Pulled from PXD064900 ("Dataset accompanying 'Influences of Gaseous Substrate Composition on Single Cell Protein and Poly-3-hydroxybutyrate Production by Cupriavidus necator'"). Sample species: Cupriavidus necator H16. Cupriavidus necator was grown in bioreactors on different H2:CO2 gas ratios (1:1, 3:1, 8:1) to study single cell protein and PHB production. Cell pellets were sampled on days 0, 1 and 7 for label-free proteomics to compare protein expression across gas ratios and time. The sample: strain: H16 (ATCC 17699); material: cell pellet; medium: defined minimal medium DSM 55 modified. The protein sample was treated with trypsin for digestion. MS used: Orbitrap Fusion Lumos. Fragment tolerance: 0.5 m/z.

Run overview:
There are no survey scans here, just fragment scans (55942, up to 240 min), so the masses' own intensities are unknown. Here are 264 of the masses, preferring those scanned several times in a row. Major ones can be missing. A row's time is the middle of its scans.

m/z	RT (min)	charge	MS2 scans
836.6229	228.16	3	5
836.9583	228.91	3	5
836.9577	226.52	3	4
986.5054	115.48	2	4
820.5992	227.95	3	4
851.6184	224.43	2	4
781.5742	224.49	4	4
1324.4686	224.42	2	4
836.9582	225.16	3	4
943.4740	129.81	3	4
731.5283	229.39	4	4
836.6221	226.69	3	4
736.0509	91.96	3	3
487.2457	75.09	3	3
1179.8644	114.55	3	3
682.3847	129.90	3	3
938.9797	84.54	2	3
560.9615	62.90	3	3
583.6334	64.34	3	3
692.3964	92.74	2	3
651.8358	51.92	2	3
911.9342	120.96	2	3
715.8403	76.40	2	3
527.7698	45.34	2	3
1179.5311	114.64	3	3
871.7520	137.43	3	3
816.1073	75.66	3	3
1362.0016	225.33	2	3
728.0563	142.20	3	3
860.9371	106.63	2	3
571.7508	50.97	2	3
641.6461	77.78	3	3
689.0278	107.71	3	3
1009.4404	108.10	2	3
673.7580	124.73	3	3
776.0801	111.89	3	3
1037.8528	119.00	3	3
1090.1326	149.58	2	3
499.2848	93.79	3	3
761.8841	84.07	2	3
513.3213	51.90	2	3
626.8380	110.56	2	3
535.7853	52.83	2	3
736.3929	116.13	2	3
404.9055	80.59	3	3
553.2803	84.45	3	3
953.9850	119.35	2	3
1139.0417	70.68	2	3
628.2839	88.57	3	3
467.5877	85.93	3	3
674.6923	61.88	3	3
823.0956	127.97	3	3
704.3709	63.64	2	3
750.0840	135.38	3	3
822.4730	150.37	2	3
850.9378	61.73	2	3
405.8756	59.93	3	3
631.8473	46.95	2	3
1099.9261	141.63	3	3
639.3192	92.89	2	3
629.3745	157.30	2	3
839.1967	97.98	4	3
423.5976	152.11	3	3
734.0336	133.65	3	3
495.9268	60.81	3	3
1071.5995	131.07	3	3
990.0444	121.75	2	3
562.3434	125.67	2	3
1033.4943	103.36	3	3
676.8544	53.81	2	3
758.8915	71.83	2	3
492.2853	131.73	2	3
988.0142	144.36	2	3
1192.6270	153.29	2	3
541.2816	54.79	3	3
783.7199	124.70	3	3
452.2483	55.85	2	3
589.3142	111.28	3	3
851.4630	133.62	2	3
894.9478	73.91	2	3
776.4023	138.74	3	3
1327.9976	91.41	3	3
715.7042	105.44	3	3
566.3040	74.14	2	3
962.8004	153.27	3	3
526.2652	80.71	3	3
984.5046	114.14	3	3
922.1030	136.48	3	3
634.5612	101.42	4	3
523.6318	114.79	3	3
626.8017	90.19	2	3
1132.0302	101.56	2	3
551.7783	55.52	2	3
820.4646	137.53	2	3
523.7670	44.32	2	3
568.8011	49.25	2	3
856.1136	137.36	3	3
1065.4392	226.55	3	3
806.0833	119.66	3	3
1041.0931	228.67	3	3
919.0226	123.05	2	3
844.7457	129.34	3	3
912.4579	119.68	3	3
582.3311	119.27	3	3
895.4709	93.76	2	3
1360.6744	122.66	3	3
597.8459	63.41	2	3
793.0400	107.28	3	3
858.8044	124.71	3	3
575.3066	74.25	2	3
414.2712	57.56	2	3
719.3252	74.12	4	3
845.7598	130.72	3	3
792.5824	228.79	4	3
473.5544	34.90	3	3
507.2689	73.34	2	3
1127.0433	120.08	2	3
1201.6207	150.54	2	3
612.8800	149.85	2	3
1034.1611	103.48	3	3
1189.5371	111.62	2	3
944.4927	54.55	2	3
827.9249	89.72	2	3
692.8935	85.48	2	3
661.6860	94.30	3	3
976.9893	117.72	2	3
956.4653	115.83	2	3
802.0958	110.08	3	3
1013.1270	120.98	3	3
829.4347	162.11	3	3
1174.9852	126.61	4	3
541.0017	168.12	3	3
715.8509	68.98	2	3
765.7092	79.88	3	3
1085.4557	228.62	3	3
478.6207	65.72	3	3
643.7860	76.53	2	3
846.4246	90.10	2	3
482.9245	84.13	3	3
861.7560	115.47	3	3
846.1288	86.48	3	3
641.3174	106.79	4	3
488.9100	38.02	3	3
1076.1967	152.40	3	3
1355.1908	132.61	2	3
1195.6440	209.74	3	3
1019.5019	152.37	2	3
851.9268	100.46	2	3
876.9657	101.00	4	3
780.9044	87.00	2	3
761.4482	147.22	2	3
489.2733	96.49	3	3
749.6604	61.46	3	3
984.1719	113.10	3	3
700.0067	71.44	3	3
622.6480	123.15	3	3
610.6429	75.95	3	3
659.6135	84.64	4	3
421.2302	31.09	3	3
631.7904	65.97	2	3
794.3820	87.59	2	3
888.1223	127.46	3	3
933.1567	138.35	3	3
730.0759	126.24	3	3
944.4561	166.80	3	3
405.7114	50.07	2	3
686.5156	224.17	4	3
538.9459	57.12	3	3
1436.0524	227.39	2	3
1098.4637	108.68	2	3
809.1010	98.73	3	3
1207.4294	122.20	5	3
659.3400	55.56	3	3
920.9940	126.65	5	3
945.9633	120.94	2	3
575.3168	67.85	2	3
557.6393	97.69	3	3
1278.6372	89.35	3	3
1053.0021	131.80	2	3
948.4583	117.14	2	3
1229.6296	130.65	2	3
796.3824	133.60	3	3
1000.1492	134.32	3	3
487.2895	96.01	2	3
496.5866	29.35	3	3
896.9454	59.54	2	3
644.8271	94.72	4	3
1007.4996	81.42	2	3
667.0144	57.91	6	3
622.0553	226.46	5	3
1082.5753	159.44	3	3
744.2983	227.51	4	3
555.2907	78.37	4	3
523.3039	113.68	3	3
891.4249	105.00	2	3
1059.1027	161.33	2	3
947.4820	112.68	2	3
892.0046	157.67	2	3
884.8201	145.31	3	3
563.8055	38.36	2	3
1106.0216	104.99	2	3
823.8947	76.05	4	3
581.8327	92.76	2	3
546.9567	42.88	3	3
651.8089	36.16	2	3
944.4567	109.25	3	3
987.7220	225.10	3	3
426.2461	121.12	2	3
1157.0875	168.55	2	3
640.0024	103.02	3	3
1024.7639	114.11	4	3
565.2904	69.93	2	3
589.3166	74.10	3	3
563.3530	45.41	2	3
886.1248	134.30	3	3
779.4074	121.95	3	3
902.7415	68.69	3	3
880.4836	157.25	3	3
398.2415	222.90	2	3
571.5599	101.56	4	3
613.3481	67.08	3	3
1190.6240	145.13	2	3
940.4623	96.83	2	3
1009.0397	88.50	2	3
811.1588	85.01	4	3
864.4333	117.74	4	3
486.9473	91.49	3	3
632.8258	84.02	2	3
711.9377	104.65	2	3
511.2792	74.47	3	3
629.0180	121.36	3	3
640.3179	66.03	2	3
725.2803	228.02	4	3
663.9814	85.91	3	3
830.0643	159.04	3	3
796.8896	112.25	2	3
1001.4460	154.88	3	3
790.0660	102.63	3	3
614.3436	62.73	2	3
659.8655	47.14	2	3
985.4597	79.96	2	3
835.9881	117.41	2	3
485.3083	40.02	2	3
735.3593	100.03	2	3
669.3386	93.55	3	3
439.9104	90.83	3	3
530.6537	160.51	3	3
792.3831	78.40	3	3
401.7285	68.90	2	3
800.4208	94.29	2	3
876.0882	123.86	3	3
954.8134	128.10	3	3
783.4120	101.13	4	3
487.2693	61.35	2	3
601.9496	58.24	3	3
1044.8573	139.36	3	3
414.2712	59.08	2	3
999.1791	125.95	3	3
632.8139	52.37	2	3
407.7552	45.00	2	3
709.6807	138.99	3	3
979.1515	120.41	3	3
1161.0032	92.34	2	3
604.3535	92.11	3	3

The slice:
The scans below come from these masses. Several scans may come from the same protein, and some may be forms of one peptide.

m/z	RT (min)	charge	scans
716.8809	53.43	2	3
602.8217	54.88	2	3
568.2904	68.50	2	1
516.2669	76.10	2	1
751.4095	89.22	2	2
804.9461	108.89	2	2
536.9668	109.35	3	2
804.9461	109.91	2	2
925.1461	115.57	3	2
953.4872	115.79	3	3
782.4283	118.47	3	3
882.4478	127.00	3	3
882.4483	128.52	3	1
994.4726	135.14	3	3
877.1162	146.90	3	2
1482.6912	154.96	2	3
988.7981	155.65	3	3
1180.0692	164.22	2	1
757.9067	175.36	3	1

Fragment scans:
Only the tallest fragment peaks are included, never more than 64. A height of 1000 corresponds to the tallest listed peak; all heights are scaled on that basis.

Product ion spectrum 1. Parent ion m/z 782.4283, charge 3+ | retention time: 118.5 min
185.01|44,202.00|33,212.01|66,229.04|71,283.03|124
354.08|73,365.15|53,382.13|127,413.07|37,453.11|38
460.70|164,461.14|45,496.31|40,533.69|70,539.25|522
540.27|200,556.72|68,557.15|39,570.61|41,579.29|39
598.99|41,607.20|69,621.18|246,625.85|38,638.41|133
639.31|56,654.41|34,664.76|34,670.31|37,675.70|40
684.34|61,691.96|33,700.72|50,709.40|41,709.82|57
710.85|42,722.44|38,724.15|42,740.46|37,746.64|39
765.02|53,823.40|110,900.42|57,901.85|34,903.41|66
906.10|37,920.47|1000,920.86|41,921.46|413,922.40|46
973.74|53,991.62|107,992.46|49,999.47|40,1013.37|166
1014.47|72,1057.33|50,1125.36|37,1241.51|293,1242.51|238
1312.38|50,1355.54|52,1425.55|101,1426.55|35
Call: LAEDKDLDLVEIAPNAVPPVAR [confident]
Marked peaks: 920.47 [y9]; 539.25 [y5]; 1241.51 [b11]; 621.18 [b11 2+ or y6-NH3]; 1242.51 [b11 M+1]; 540.27 [y5 M+1]; 1013.37 [b9]; 460.70 [y9 2+]; 638.41 [y6]; 823.40 [y8]; 991.62 [y10]; 1425.55 [b13]; 1014.47 [b9 M+1]; 229.04 [y2-NH3]; 556.72 [b10 2+]; 903.41 [y9-NH3]; 900.42 [b8]; 639.31 [y6 M+1]; 992.46 [y10 M+1]; 185.01 [b2]; 709.40 [y7]; 496.31 [y10 2+]; 557.15 [b5]; 1426.55 [b13 M+1]

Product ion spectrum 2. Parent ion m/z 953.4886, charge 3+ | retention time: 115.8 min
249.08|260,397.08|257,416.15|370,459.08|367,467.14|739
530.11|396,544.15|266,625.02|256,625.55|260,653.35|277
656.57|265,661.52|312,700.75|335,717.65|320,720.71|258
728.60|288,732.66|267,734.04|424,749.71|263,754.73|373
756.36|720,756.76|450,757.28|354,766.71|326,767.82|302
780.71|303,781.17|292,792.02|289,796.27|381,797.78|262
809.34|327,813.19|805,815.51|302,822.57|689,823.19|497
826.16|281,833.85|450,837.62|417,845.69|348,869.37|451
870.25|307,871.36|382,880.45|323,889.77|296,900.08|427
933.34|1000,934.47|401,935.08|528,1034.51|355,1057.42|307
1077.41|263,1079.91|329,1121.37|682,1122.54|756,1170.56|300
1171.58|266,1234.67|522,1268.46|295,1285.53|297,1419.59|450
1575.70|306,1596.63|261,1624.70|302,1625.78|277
Call: GRSDIPQVM[Oxidation]NGLGVAIISTPQGLM[Oxidation]TDR [probable]
Marked peaks: 933.34 [y8]; 813.19 [b16 2+]; 756.36 [b15 2+]; 1121.37 [y10]; 1234.67 [y11 or b24 2+]; 869.37 [b17 2+]; 934.47 [y8 M+1]; 416.15 [b4]; 1034.51 [y9]; 1624.70 [b16]; 1285.53 [b25 2+]; 1625.78 [b16 M+1]; 720.71 [b14 2+]

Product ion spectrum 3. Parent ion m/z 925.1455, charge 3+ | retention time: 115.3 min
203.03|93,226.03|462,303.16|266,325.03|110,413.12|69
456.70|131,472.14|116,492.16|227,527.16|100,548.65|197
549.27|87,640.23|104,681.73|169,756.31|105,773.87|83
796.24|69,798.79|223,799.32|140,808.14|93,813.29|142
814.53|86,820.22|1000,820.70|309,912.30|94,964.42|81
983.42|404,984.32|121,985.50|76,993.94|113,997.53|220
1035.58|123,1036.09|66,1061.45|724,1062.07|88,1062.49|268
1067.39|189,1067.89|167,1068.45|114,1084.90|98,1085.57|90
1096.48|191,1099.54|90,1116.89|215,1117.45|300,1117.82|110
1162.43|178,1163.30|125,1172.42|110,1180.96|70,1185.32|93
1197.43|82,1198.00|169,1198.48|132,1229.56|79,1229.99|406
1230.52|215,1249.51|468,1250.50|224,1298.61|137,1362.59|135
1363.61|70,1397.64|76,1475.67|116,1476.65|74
Call: SDIPQVM[Oxidation]NGLGVAIISTPQGLM[Oxidation]TDRK [confident]
Marked peaks: 820.22 [y23 3+]; 1061.45 [y9]; 1249.51 [y11]; 1229.99 [y23 2+]; 1117.45 [y21 2+]; 303.16 [y2]; 1250.50 [y11 M+1]; 1067.39 [y20 2+]; 1162.43 [y10]; 1298.61 [b13]; 1362.59 [y12]; 1163.30 [y10 M+1]; 1475.67 [y13]; 993.94 [y19 2+]; 640.23 [b6]; 203.03 [b2]; 773.87 [y14 2+]; 964.42 [y8]; 1476.65 [y13 M+1]; 1180.96 [y22 2+]; 1363.61 [y12 M+1]; 413.12 [b4]

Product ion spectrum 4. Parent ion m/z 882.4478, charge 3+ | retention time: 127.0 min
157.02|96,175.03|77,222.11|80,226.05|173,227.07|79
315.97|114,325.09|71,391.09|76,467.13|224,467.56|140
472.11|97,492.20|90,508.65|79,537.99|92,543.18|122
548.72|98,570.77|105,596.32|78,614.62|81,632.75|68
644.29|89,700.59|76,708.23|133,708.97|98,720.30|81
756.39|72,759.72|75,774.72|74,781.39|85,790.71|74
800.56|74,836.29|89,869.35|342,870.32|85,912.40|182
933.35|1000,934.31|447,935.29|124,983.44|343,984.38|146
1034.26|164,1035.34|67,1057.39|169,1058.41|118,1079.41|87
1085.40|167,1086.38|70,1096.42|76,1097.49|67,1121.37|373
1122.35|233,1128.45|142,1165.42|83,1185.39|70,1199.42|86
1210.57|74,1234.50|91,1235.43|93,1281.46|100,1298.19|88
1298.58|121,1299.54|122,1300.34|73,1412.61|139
Relative to scan 3, this peptide measures about 128.09 Da lighter. The peaks in common include that scan's b13. Shifted by that mass: scan 3's y8 to 836.29 (y7 here), y9 to 933.35 (y8 here), y10 to 1034.26 (y9 here), y11 to 1121.37 (y10 here), y12 to 1234.50 (y11 here).
Call: SDIPQVM[Oxidation]NGLGVAIISTPQGLM[Oxidation]TDR [confident]
Marked peaks: 933.35 [y8]; 934.31 [y8 M+1]; 1121.37 [y10]; 1122.35 [y10 M+1]; 467.13 [y8 2+]; 1034.26 [y9]; 1128.45 [b11]; 708.23 [y6]; 1299.54 [b13 M+1]; 1298.58 [b13]; 315.97 [b3]; 157.02 [y1-H2O]; 1234.50 [y11]; 836.29 [y7]; 1165.42 [y22 2+]; 614.62 [b12 2+]; 391.09 [y3]; 759.72 [y14 2+]; 1210.57 [b12-NH3]; 1035.34 [y9 M+1]

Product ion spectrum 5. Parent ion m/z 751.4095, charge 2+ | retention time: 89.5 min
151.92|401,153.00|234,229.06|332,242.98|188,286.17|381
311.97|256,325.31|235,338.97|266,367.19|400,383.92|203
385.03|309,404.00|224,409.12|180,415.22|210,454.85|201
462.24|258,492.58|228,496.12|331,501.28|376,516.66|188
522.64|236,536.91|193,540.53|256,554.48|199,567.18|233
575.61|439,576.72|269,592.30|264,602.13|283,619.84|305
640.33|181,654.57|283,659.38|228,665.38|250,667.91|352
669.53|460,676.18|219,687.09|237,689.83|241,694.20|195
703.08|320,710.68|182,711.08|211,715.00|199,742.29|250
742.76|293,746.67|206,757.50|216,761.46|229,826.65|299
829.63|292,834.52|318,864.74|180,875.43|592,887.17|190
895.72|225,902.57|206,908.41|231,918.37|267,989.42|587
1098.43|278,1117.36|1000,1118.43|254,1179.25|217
Call: IATVQNPYNLVNR [confident]
Marked peaks: 1117.36 [y9]; 875.43 [y7]; 989.42 [y8]; 367.19 [b4-H2O]; 286.17 [b3]; 501.28 [y4]; 496.12 [b5-NH3]; 1118.43 [y9 M+1]; 742.29 [parent-H2O 2+]; 659.38 [y11 2+]

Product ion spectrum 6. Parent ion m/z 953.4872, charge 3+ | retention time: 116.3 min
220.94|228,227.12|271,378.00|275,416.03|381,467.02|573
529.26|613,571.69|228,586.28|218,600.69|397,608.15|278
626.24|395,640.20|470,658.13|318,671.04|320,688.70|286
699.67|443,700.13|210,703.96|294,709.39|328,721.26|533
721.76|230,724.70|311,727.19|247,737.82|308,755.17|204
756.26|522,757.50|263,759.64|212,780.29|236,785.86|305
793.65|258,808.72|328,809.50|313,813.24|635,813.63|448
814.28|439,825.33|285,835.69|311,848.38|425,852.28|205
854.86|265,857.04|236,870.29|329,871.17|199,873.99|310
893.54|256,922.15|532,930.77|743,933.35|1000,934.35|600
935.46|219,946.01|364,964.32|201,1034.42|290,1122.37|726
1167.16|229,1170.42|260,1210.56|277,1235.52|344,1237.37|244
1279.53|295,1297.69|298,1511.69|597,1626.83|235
The same precursor as scan 2. Shared peaks include scan 2's b4, b15 2+, b16 2+, y8 and y9.
Call: GRSDIPQVM[Oxidation]NGLGVAIISTPQGLM[Oxidation]TDR [probable]
Marked peaks: 933.35 [y8]; 813.24 [b16 2+]; 529.26 [b5]; 934.35 [y8 M+1]; 1511.69 [b15]; 721.26 [b14 2+]; 756.26 [b15 2+]; 626.24 [b6]; 416.03 [b4]; 671.04 [b13 2+]; 1279.53 [y24 2+]; 1034.42 [y9]; 825.33 [a8]; 608.15 [b6-H2O]; 378.00 [b7 2+]; 586.28 [b11 2+]; 759.64 [y14 2+]

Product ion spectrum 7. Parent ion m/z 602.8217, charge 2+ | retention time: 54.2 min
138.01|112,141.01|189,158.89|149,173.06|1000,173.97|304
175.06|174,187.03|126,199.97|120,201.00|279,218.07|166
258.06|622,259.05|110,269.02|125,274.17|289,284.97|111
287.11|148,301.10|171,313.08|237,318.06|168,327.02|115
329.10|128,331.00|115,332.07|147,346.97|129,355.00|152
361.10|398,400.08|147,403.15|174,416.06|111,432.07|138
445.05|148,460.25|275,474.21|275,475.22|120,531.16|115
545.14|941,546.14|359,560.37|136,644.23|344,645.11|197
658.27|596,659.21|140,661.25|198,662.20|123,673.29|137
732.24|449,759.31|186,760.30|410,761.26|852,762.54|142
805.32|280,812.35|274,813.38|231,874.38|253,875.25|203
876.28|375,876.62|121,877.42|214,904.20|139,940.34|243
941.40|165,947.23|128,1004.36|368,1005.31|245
Call: SLGAAM[Oxidation]IAAGQAK [confident]
Marked peaks: 173.06 [a2]; 545.14 [y6]; 258.06 [b3]; 658.27 [y7]; 876.28 [y9]; 1004.36 [y11]; 546.14 [y6 M+1]; 805.32 [y8]; 201.00 [b2]; 474.21 [y5 or y10 2+]; 1005.31 [y11 M+1]; 403.15 [y4]; 301.10 [a4]; 218.07 [y2]; 400.08 [b5]; 659.21 [y7 M+1]; 329.10 [b4]

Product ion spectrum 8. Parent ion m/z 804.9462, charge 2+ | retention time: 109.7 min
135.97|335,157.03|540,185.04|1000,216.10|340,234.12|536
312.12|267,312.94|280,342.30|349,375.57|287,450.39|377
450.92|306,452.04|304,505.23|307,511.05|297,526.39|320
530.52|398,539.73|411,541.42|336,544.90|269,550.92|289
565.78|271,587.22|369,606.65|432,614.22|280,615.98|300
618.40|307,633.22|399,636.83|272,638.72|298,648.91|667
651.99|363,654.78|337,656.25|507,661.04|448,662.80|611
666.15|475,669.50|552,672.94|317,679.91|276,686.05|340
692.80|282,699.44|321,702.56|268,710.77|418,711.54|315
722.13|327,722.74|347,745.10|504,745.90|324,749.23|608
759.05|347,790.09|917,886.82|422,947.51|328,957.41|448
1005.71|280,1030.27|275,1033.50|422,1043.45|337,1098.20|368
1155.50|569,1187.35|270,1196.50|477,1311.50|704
Call: ALIDYDATLKSALSK [confident]
Marked peaks: 185.04 [b2]; 1311.50 [y12]; 157.03 [a2]; 234.12 [y2]; 656.25 [y12 2+]; 1196.50 [y11]; 1033.50 [y10]; 633.22 [y6]; 135.97 [Y immonium]; 505.23 [y5]

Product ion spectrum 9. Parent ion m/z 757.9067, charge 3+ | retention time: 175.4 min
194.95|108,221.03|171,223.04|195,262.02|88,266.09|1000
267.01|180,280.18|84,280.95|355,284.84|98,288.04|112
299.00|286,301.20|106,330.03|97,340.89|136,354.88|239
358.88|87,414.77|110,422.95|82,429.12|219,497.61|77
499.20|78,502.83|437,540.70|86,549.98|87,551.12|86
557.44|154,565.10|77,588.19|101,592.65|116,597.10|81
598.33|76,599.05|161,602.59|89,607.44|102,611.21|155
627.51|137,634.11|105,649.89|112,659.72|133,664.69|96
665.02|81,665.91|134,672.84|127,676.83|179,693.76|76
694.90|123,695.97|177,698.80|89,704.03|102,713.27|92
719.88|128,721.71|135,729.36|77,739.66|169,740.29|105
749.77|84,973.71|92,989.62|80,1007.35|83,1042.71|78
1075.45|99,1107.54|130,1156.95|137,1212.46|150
Call: no peptide assigned

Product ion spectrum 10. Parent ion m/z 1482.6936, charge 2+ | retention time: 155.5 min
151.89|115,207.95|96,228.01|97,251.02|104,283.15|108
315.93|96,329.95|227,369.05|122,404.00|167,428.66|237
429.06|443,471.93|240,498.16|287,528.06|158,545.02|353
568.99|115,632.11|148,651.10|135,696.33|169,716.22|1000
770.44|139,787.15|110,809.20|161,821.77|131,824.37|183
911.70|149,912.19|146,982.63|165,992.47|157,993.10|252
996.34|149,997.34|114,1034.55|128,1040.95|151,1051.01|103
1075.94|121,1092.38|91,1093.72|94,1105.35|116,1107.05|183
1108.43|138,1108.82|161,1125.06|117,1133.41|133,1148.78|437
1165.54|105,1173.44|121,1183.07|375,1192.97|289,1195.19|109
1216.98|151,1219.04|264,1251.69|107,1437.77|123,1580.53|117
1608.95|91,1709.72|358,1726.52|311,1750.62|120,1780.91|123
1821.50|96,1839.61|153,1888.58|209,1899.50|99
Call: [Gln->pyro-Glu]-QGDNAPM[Oxidation]ALVELVDRPEITEAPAEEAAE [probable]
Marked peaks: 716.22 [y7]; 1726.52 [y16]; 1839.61 [y17]; 996.34 [b10]; 1108.43 [b11-NH3]; 1034.55 [y19 2+]; 1173.44 [b22 2+]; 1580.53 [a15]; 1125.06 [b11 or b21 2+]; 151.89 [b2-NH3]; 997.34 [b10 M+1]; 787.15 [y8]

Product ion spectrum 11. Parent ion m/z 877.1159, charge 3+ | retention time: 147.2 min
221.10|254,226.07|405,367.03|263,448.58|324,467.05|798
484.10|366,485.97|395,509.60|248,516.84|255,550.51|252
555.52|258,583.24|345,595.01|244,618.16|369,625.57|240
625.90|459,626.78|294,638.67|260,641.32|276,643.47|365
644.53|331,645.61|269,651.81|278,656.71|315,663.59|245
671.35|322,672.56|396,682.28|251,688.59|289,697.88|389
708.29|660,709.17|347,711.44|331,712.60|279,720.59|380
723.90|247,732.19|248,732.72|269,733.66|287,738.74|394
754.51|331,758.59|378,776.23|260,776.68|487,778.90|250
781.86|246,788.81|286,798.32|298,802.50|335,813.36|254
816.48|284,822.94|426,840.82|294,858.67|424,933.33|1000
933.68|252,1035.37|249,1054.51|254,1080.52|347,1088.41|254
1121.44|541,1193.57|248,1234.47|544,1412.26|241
Against scan 4, this peptide measures about 16.00 Da lighter. Recurring here: scan 4's y6, y8, y10 and y11.
Call: SDIPQVMNGLGVAIISTPQGLM[Oxidation]TDR [possible]
Marked peaks: 933.33 [y8]; 708.29 [y6]; 1234.47 [y11]; 1121.44 [y10]; 709.17 [y6 M+1]; 798.32 [b16 2+]; 778.90 [y15-H2O 2+]; 1193.57 [b12-H2O]

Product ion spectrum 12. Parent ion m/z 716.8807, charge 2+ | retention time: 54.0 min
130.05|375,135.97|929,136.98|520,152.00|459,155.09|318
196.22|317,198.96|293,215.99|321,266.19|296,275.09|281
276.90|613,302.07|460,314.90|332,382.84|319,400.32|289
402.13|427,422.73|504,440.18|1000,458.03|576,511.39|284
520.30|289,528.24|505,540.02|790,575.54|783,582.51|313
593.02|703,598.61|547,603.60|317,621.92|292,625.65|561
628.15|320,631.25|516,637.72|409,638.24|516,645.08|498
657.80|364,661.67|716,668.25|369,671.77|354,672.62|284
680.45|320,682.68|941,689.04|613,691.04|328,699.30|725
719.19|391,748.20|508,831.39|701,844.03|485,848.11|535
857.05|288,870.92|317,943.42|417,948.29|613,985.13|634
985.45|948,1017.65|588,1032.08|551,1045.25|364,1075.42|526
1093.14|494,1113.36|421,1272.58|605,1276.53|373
Call: GVYGAPGISAEQRK [probable]
Marked peaks: 985.45 [y9]; 135.97 [Y immonium]; 831.39 [y7]; 631.25 [y5]; 302.07 [b3-H2O]; 1113.36 [y11]; 1276.53 [y12]

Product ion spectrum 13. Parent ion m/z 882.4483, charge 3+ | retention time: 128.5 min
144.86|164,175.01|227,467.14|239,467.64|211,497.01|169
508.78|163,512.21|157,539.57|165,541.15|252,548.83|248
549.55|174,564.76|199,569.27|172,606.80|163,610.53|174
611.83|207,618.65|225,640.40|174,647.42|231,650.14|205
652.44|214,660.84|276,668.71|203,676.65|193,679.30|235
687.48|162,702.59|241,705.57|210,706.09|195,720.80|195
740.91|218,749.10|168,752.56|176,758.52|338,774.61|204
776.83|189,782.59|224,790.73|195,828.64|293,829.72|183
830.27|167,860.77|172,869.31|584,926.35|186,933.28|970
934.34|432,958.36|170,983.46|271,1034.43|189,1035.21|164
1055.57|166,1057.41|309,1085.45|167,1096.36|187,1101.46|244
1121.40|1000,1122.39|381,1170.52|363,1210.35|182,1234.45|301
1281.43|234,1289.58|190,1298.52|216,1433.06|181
The same precursor as scan 4, but 2 min later. The peaks in common include scan 4's b13, y8, y8 2+, y9, y10 and y11.
Call: SDIPQVM[Oxidation]NGLGVAIISTPQGLM[Oxidation]TDR [probable]
Marked peaks: 1121.40 [y10]; 933.28 [y8]; 934.34 [y8 M+1]; 1122.39 [y10 M+1]; 1234.45 [y11]; 541.15 [b5]; 467.14 [y8 2+]; 175.01 [y1]; 1298.52 [b13]; 1034.43 [y9]; 958.36 [b9]

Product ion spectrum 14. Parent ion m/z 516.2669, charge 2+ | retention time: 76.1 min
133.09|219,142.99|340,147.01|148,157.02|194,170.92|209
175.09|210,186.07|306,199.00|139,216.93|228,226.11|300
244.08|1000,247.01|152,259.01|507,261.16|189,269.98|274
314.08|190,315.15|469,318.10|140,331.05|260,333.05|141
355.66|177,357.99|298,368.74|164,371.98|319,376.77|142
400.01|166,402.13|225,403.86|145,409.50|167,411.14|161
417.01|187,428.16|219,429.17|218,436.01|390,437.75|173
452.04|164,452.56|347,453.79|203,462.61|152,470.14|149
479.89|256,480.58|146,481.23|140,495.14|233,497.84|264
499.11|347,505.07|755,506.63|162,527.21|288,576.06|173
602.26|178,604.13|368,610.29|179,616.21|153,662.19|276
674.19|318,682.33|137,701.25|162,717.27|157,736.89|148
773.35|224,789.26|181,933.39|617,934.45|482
Call: [Gln->pyro-Glu]-QM[Oxidation]VM[Oxidation]VLAPK [confident]
Marked peaks: 244.08 [y2]; 505.07 [b4]; 259.01 [b2]; 315.15 [y3]; 604.13 [b5]; 674.19 [y6]; 357.99 [b3]; 527.21 [y5]; 773.35 [y7]; 428.16 [y4]; 411.14 [y4-NH3]; 717.27 [b6]; 147.01 [y1]

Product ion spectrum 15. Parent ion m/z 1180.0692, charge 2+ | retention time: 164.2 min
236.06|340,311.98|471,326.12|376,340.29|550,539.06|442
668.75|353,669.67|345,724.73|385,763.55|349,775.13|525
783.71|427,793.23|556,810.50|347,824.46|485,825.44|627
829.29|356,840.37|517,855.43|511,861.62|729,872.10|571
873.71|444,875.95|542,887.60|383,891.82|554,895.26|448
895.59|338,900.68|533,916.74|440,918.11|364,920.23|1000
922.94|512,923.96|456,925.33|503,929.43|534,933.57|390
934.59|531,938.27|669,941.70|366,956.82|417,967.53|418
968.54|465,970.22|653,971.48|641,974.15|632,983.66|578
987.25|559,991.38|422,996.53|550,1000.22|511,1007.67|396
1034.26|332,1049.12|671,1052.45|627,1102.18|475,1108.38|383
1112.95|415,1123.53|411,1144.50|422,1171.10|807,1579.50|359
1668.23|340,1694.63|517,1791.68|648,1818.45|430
Call: DLPLEPDAGADDVDFILETASR [possible]
Marked peaks: 1171.10 [parent-H2O 2+]; 1791.68 [y17]; 1694.63 [y16]; 326.12 [b3]; 1579.50 [y15]

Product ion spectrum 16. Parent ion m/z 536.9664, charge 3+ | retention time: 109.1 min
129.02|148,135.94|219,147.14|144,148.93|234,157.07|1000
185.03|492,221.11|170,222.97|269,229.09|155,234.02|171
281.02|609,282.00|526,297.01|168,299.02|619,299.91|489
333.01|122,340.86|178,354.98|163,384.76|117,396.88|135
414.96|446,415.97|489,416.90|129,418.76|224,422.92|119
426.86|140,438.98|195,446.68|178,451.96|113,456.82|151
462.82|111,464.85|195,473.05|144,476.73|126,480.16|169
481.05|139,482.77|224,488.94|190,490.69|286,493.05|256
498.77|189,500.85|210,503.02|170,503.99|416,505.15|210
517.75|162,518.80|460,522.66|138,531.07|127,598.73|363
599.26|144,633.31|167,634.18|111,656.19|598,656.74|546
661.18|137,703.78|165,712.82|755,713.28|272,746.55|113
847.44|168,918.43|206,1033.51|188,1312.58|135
Same neutral mass as scan 8, in a different charge state. The peaks in common include scan 8's b2, y2, y6, y10 and y12 2+.
Call: ALIDYDATLKSALSK [confident]
Marked peaks: 157.07 [a2]; 712.82 [y13 2+]; 656.19 [y12 2+]; 185.03 [b2]; 598.73 [y11 2+]; 135.94 [Y immonium]; 918.43 [y9]; 488.94 [b9 2+]; 1033.51 [y10]; 234.02 [y2]; 847.44 [y8]; 633.31 [y6]; 517.75 [y10 2+]; 129.02 [y1-H2O]; 147.14 [y1]; 531.07 [parent-H2O 3+]; 746.55 [y7]

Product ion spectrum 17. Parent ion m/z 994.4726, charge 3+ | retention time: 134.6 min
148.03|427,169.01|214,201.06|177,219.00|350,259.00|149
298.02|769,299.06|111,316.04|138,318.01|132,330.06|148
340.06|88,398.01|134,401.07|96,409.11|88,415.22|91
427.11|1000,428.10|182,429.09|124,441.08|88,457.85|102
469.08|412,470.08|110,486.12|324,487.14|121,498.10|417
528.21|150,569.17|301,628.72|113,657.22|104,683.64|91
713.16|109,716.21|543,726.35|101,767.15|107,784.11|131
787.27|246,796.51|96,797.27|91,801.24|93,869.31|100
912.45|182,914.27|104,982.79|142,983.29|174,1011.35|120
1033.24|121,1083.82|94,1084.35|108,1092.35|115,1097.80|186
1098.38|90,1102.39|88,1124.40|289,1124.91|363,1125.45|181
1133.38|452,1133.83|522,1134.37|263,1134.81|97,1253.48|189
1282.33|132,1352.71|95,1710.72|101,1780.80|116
Call: QGDNAPM[Oxidation]ALVELVDRPEITEAPAEEAAE [probable]
Marked peaks: 716.21 [y7]; 1133.83 [b21 2+]; 148.03 [y1]; 469.08 [b5-NH3]; 219.00 [y2]; 486.12 [b5]; 1124.40 [b11-H2O or b21-H2O 2+]; 787.27 [y8]; 169.01 [b2-NH3]; 1097.80 [b20 2+]; 201.06 [y2-H2O]; 983.29 [b18 2+]; 398.01 [b4-NH3]; 1282.33 [b24 2+]; 487.14 [b5 M+1]; 470.08 [b5-NH3 M+1]; 713.16 [b7-NH3]; 914.27 [b9]; 457.85 [b9 2+]; 726.35 [b14-H2O 2+]; 401.07 [y4-H2O or b8 2+]; 801.24 [b8]; 415.22 [b4]

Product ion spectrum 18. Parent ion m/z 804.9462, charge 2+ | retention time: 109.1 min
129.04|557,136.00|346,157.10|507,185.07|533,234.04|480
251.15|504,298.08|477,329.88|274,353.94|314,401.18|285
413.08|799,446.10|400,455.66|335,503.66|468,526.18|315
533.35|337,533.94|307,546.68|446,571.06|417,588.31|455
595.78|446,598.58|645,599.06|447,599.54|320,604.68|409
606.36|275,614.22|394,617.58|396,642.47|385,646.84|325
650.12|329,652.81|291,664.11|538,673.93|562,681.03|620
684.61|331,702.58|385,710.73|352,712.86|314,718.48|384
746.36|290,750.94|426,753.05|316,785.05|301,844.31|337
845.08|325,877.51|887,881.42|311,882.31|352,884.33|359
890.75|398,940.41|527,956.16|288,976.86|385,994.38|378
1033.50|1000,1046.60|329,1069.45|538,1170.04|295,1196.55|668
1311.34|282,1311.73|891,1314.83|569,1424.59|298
The same precursor as scan 8. The peaks in common include scan 8's b2, y2, y10, y11 and y12.
Call: ALIDYDATLKSALSK [confident]
Marked peaks: 1033.50 [y10]; 1311.73 [y12]; 413.08 [b4]; 1196.55 [y11]; 129.04 [y1-H2O]; 185.07 [b2]; 157.10 [a2]; 234.04 [y2]; 298.08 [b3]; 136.00 [Y immonium]; 712.86 [y13 2+]; 1424.59 [y13]; 746.36 [y7]; 401.18 [y4-NH3]

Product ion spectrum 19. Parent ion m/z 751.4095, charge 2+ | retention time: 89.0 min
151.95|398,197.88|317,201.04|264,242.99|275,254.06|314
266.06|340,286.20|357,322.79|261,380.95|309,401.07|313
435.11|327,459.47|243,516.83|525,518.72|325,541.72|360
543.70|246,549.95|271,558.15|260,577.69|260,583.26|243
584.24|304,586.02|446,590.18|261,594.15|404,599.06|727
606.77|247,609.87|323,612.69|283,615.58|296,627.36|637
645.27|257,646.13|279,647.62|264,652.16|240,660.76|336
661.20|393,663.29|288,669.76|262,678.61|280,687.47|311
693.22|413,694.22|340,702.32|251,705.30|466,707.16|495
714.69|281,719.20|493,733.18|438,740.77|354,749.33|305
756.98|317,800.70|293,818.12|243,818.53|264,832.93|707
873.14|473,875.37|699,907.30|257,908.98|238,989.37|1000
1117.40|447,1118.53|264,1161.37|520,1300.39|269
Same precursor as scan 5. Shared peaks include that scan's b3, y7, y8 and y9.
Call: IATVQNPYNLVNR [probable]
Marked peaks: 989.37 [y8]; 875.37 [y7]; 627.36 [b6]; 1117.40 [y9]; 286.20 [b3]; 1118.53 [y9 M+1]

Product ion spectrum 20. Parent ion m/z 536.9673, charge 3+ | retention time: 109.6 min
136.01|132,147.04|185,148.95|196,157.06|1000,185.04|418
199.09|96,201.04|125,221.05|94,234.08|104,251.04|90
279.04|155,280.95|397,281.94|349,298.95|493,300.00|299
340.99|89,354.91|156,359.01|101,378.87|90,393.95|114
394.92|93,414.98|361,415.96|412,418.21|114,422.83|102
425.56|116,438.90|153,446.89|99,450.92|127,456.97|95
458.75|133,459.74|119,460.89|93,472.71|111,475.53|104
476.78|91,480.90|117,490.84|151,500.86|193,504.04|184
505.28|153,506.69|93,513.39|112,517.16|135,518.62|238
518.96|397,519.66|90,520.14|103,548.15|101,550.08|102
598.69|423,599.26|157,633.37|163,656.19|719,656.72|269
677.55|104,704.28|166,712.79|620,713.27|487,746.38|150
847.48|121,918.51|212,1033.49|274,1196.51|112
The same neutral mass as scan 8, at another charge and at about the same time. Recurring here: scan 8's b2, y2, y5, y6, y10, y11 and y12 2+.
Call: ALIDYDATLKSALSK [confident]
Marked peaks: 157.06 [a2]; 656.19 [y12 2+]; 712.79 [y13 2+]; 598.69 [y11 2+]; 185.04 [b2]; 1033.49 [y10]; 918.51 [y9]; 147.04 [y1]; 633.37 [y6]; 505.28 [y5]; 746.38 [y7]; 517.16 [y10 2+]; 136.01 [Y immonium]; 847.48 [y8]; 418.21 [y4]; 1196.51 [y11]; 234.08 [y2]

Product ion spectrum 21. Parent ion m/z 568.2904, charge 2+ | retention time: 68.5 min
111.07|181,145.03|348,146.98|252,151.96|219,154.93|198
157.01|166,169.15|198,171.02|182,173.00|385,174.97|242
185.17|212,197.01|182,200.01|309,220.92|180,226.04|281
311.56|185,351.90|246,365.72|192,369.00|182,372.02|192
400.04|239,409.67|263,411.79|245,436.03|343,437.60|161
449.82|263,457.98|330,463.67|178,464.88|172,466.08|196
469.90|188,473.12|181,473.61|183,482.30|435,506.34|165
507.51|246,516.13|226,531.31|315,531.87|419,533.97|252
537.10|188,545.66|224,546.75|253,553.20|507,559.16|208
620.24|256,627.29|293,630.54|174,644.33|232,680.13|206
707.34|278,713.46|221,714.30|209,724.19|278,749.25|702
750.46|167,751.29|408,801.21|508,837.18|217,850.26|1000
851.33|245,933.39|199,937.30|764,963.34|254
Call: TALTEFSNPR [confident]
Marked peaks: 850.26 [y7]; 749.25 [y6]; 482.30 [y8 2+]; 173.00 [b2]; 145.03 [a2]; 620.24 [y5]; 963.34 [y8]; 851.33 [y7 M+1]; 174.97 [y1]; 516.13 [b5]; 559.16 [parent-H2O 2+]; 933.39 [a9]; 154.93 [b2-H2O]; 473.12 [y4]; 157.01 [y1-H2O]

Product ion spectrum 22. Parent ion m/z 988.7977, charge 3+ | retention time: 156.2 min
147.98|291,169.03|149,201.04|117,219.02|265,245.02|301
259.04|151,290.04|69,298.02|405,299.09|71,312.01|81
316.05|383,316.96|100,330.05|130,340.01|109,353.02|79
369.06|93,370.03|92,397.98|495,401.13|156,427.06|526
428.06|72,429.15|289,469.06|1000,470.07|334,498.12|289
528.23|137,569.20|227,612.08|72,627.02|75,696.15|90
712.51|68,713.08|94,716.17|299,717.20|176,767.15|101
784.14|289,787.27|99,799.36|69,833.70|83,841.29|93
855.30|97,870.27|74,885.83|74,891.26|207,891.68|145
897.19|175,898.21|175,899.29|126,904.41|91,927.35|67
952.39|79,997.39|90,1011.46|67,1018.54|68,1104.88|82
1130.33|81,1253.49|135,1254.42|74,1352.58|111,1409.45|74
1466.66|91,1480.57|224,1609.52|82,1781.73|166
Compared with scan 17, this peptide measures about 17.02 Da lighter. Recurring here: that scan's y1, y2, y7 and y8. Moved by the same mass: scan 17's b4 to 397.98, b5 to 469.06, b8 to 784.14, b9 to 897.19.
Call: [Gln->pyro-Glu]-QGDNAPM[Oxidation]ALVELVDRPEITEAPAEEAAE [probable]
Marked peaks: 469.06 [b5]; 397.98 [b4]; 470.07 [b5 M+1]; 716.17 [y7]; 147.98 [y1]; 784.14 [b8]; 219.02 [y2]; 717.20 [y7 M+1]; 897.19 [b9]; 401.13 [y4-H2O]; 169.03 [b2]; 201.04 [y2-H2O or y4-H2O 2+]; 767.15 [b8-NH3]; 787.27 [y8]; 855.30 [y16-NH3 2+ or y16-H2O 2+]; 713.08 [b7]; 696.15 [b7-NH3]; 1130.33 [y11]; 1409.45 [b27 2+]; 290.04 [y3]

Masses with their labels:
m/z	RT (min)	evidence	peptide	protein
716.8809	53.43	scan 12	GVYGAPGISAEQRK	Probable extra-cytoplasmic solute receptor,putative component of transport system, tripartite tricarboxylate transport (TTT) family (Q0K5E7)
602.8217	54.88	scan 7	SLGAAM[Oxidation]IAAGQAK	Probable extra-cytoplasmic solute receptor,putative component of transport system, tripartite tricarboxylate transport (TTT) family (Q0K5E7)
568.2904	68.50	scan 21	TALTEFSNPR	gyrA
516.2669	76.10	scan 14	[Gln->pyro-Glu]-QM[Oxidation]VM[Oxidation]VLAPK	infC
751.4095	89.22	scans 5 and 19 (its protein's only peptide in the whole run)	IATVQNPYNLVNR	Aldo/keto reductase (Q0KBT5) (rests on one peptide)
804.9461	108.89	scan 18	ALIDYDATLKSALSK	rpsI
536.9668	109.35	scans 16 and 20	ALIDYDATLKSALSK	rpsI
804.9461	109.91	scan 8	ALIDYDATLKSALSK	rpsI
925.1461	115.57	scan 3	SDIPQVM[Oxidation]NGLGVAIISTPQGLM[Oxidation]TDRK	rpsH
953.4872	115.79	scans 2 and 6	GRSDIPQVM[Oxidation]NGLGVAIISTPQGLM[Oxidation]TDR	rpsH
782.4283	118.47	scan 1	LAEDKDLDLVEIAPNAVPPVAR	infC
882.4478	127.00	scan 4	SDIPQVM[Oxidation]NGLGVAIISTPQGLM[Oxidation]TDR	rpsH
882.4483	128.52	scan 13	SDIPQVM[Oxidation]NGLGVAIISTPQGLM[Oxidation]TDR	rpsH
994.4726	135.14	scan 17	QGDNAPM[Oxidation]ALVELVDRPEITEAPAEEAAE	rplQ
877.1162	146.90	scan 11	SDIPQVMNGLGVAIISTPQGLM[Oxidation]TDR (uncertain)	rpsH, if the peptide is right
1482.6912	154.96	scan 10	[Gln->pyro-Glu]-QGDNAPM[Oxidation]ALVELVDRPEITEAPAEEAAE	rplQ
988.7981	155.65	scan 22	[Gln->pyro-Glu]-QGDNAPM[Oxidation]ALVELVDRPEITEAPAEEAAE	rplQ
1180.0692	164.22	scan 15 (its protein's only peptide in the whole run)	DLPLEPDAGADDVDFILETASR (uncertain)	Glycerol-3-phosphate dehydrogenase (Q0K8S5), if the peptide is right (rests on one peptide)
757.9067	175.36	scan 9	unknown	-

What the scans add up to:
- Scans 1 and 14: 2 peptides of Translation initiation factor IF-3 (infC, A0AAE5ZCV1). These scans cover residues 39-60 and 162-170 of its 173 residues.
- Scans 2, 3, 4, 6 and 13: 3 peptides of Small ribosomal subunit protein uS8 (rpsH, Q0K633). These scans cover residues 89-116 of its 131 residues. Scan 11 may belong here too.
- Scans 7 and 12: 2 peptides of Probable extra-cytoplasmic solute receptor,putative component of transport system, tripartite tricarboxylate transport (TTT) family (H16_A3718, Q0K5E7). These scans cover residues 51-63 and 253-266 of its 322 residues.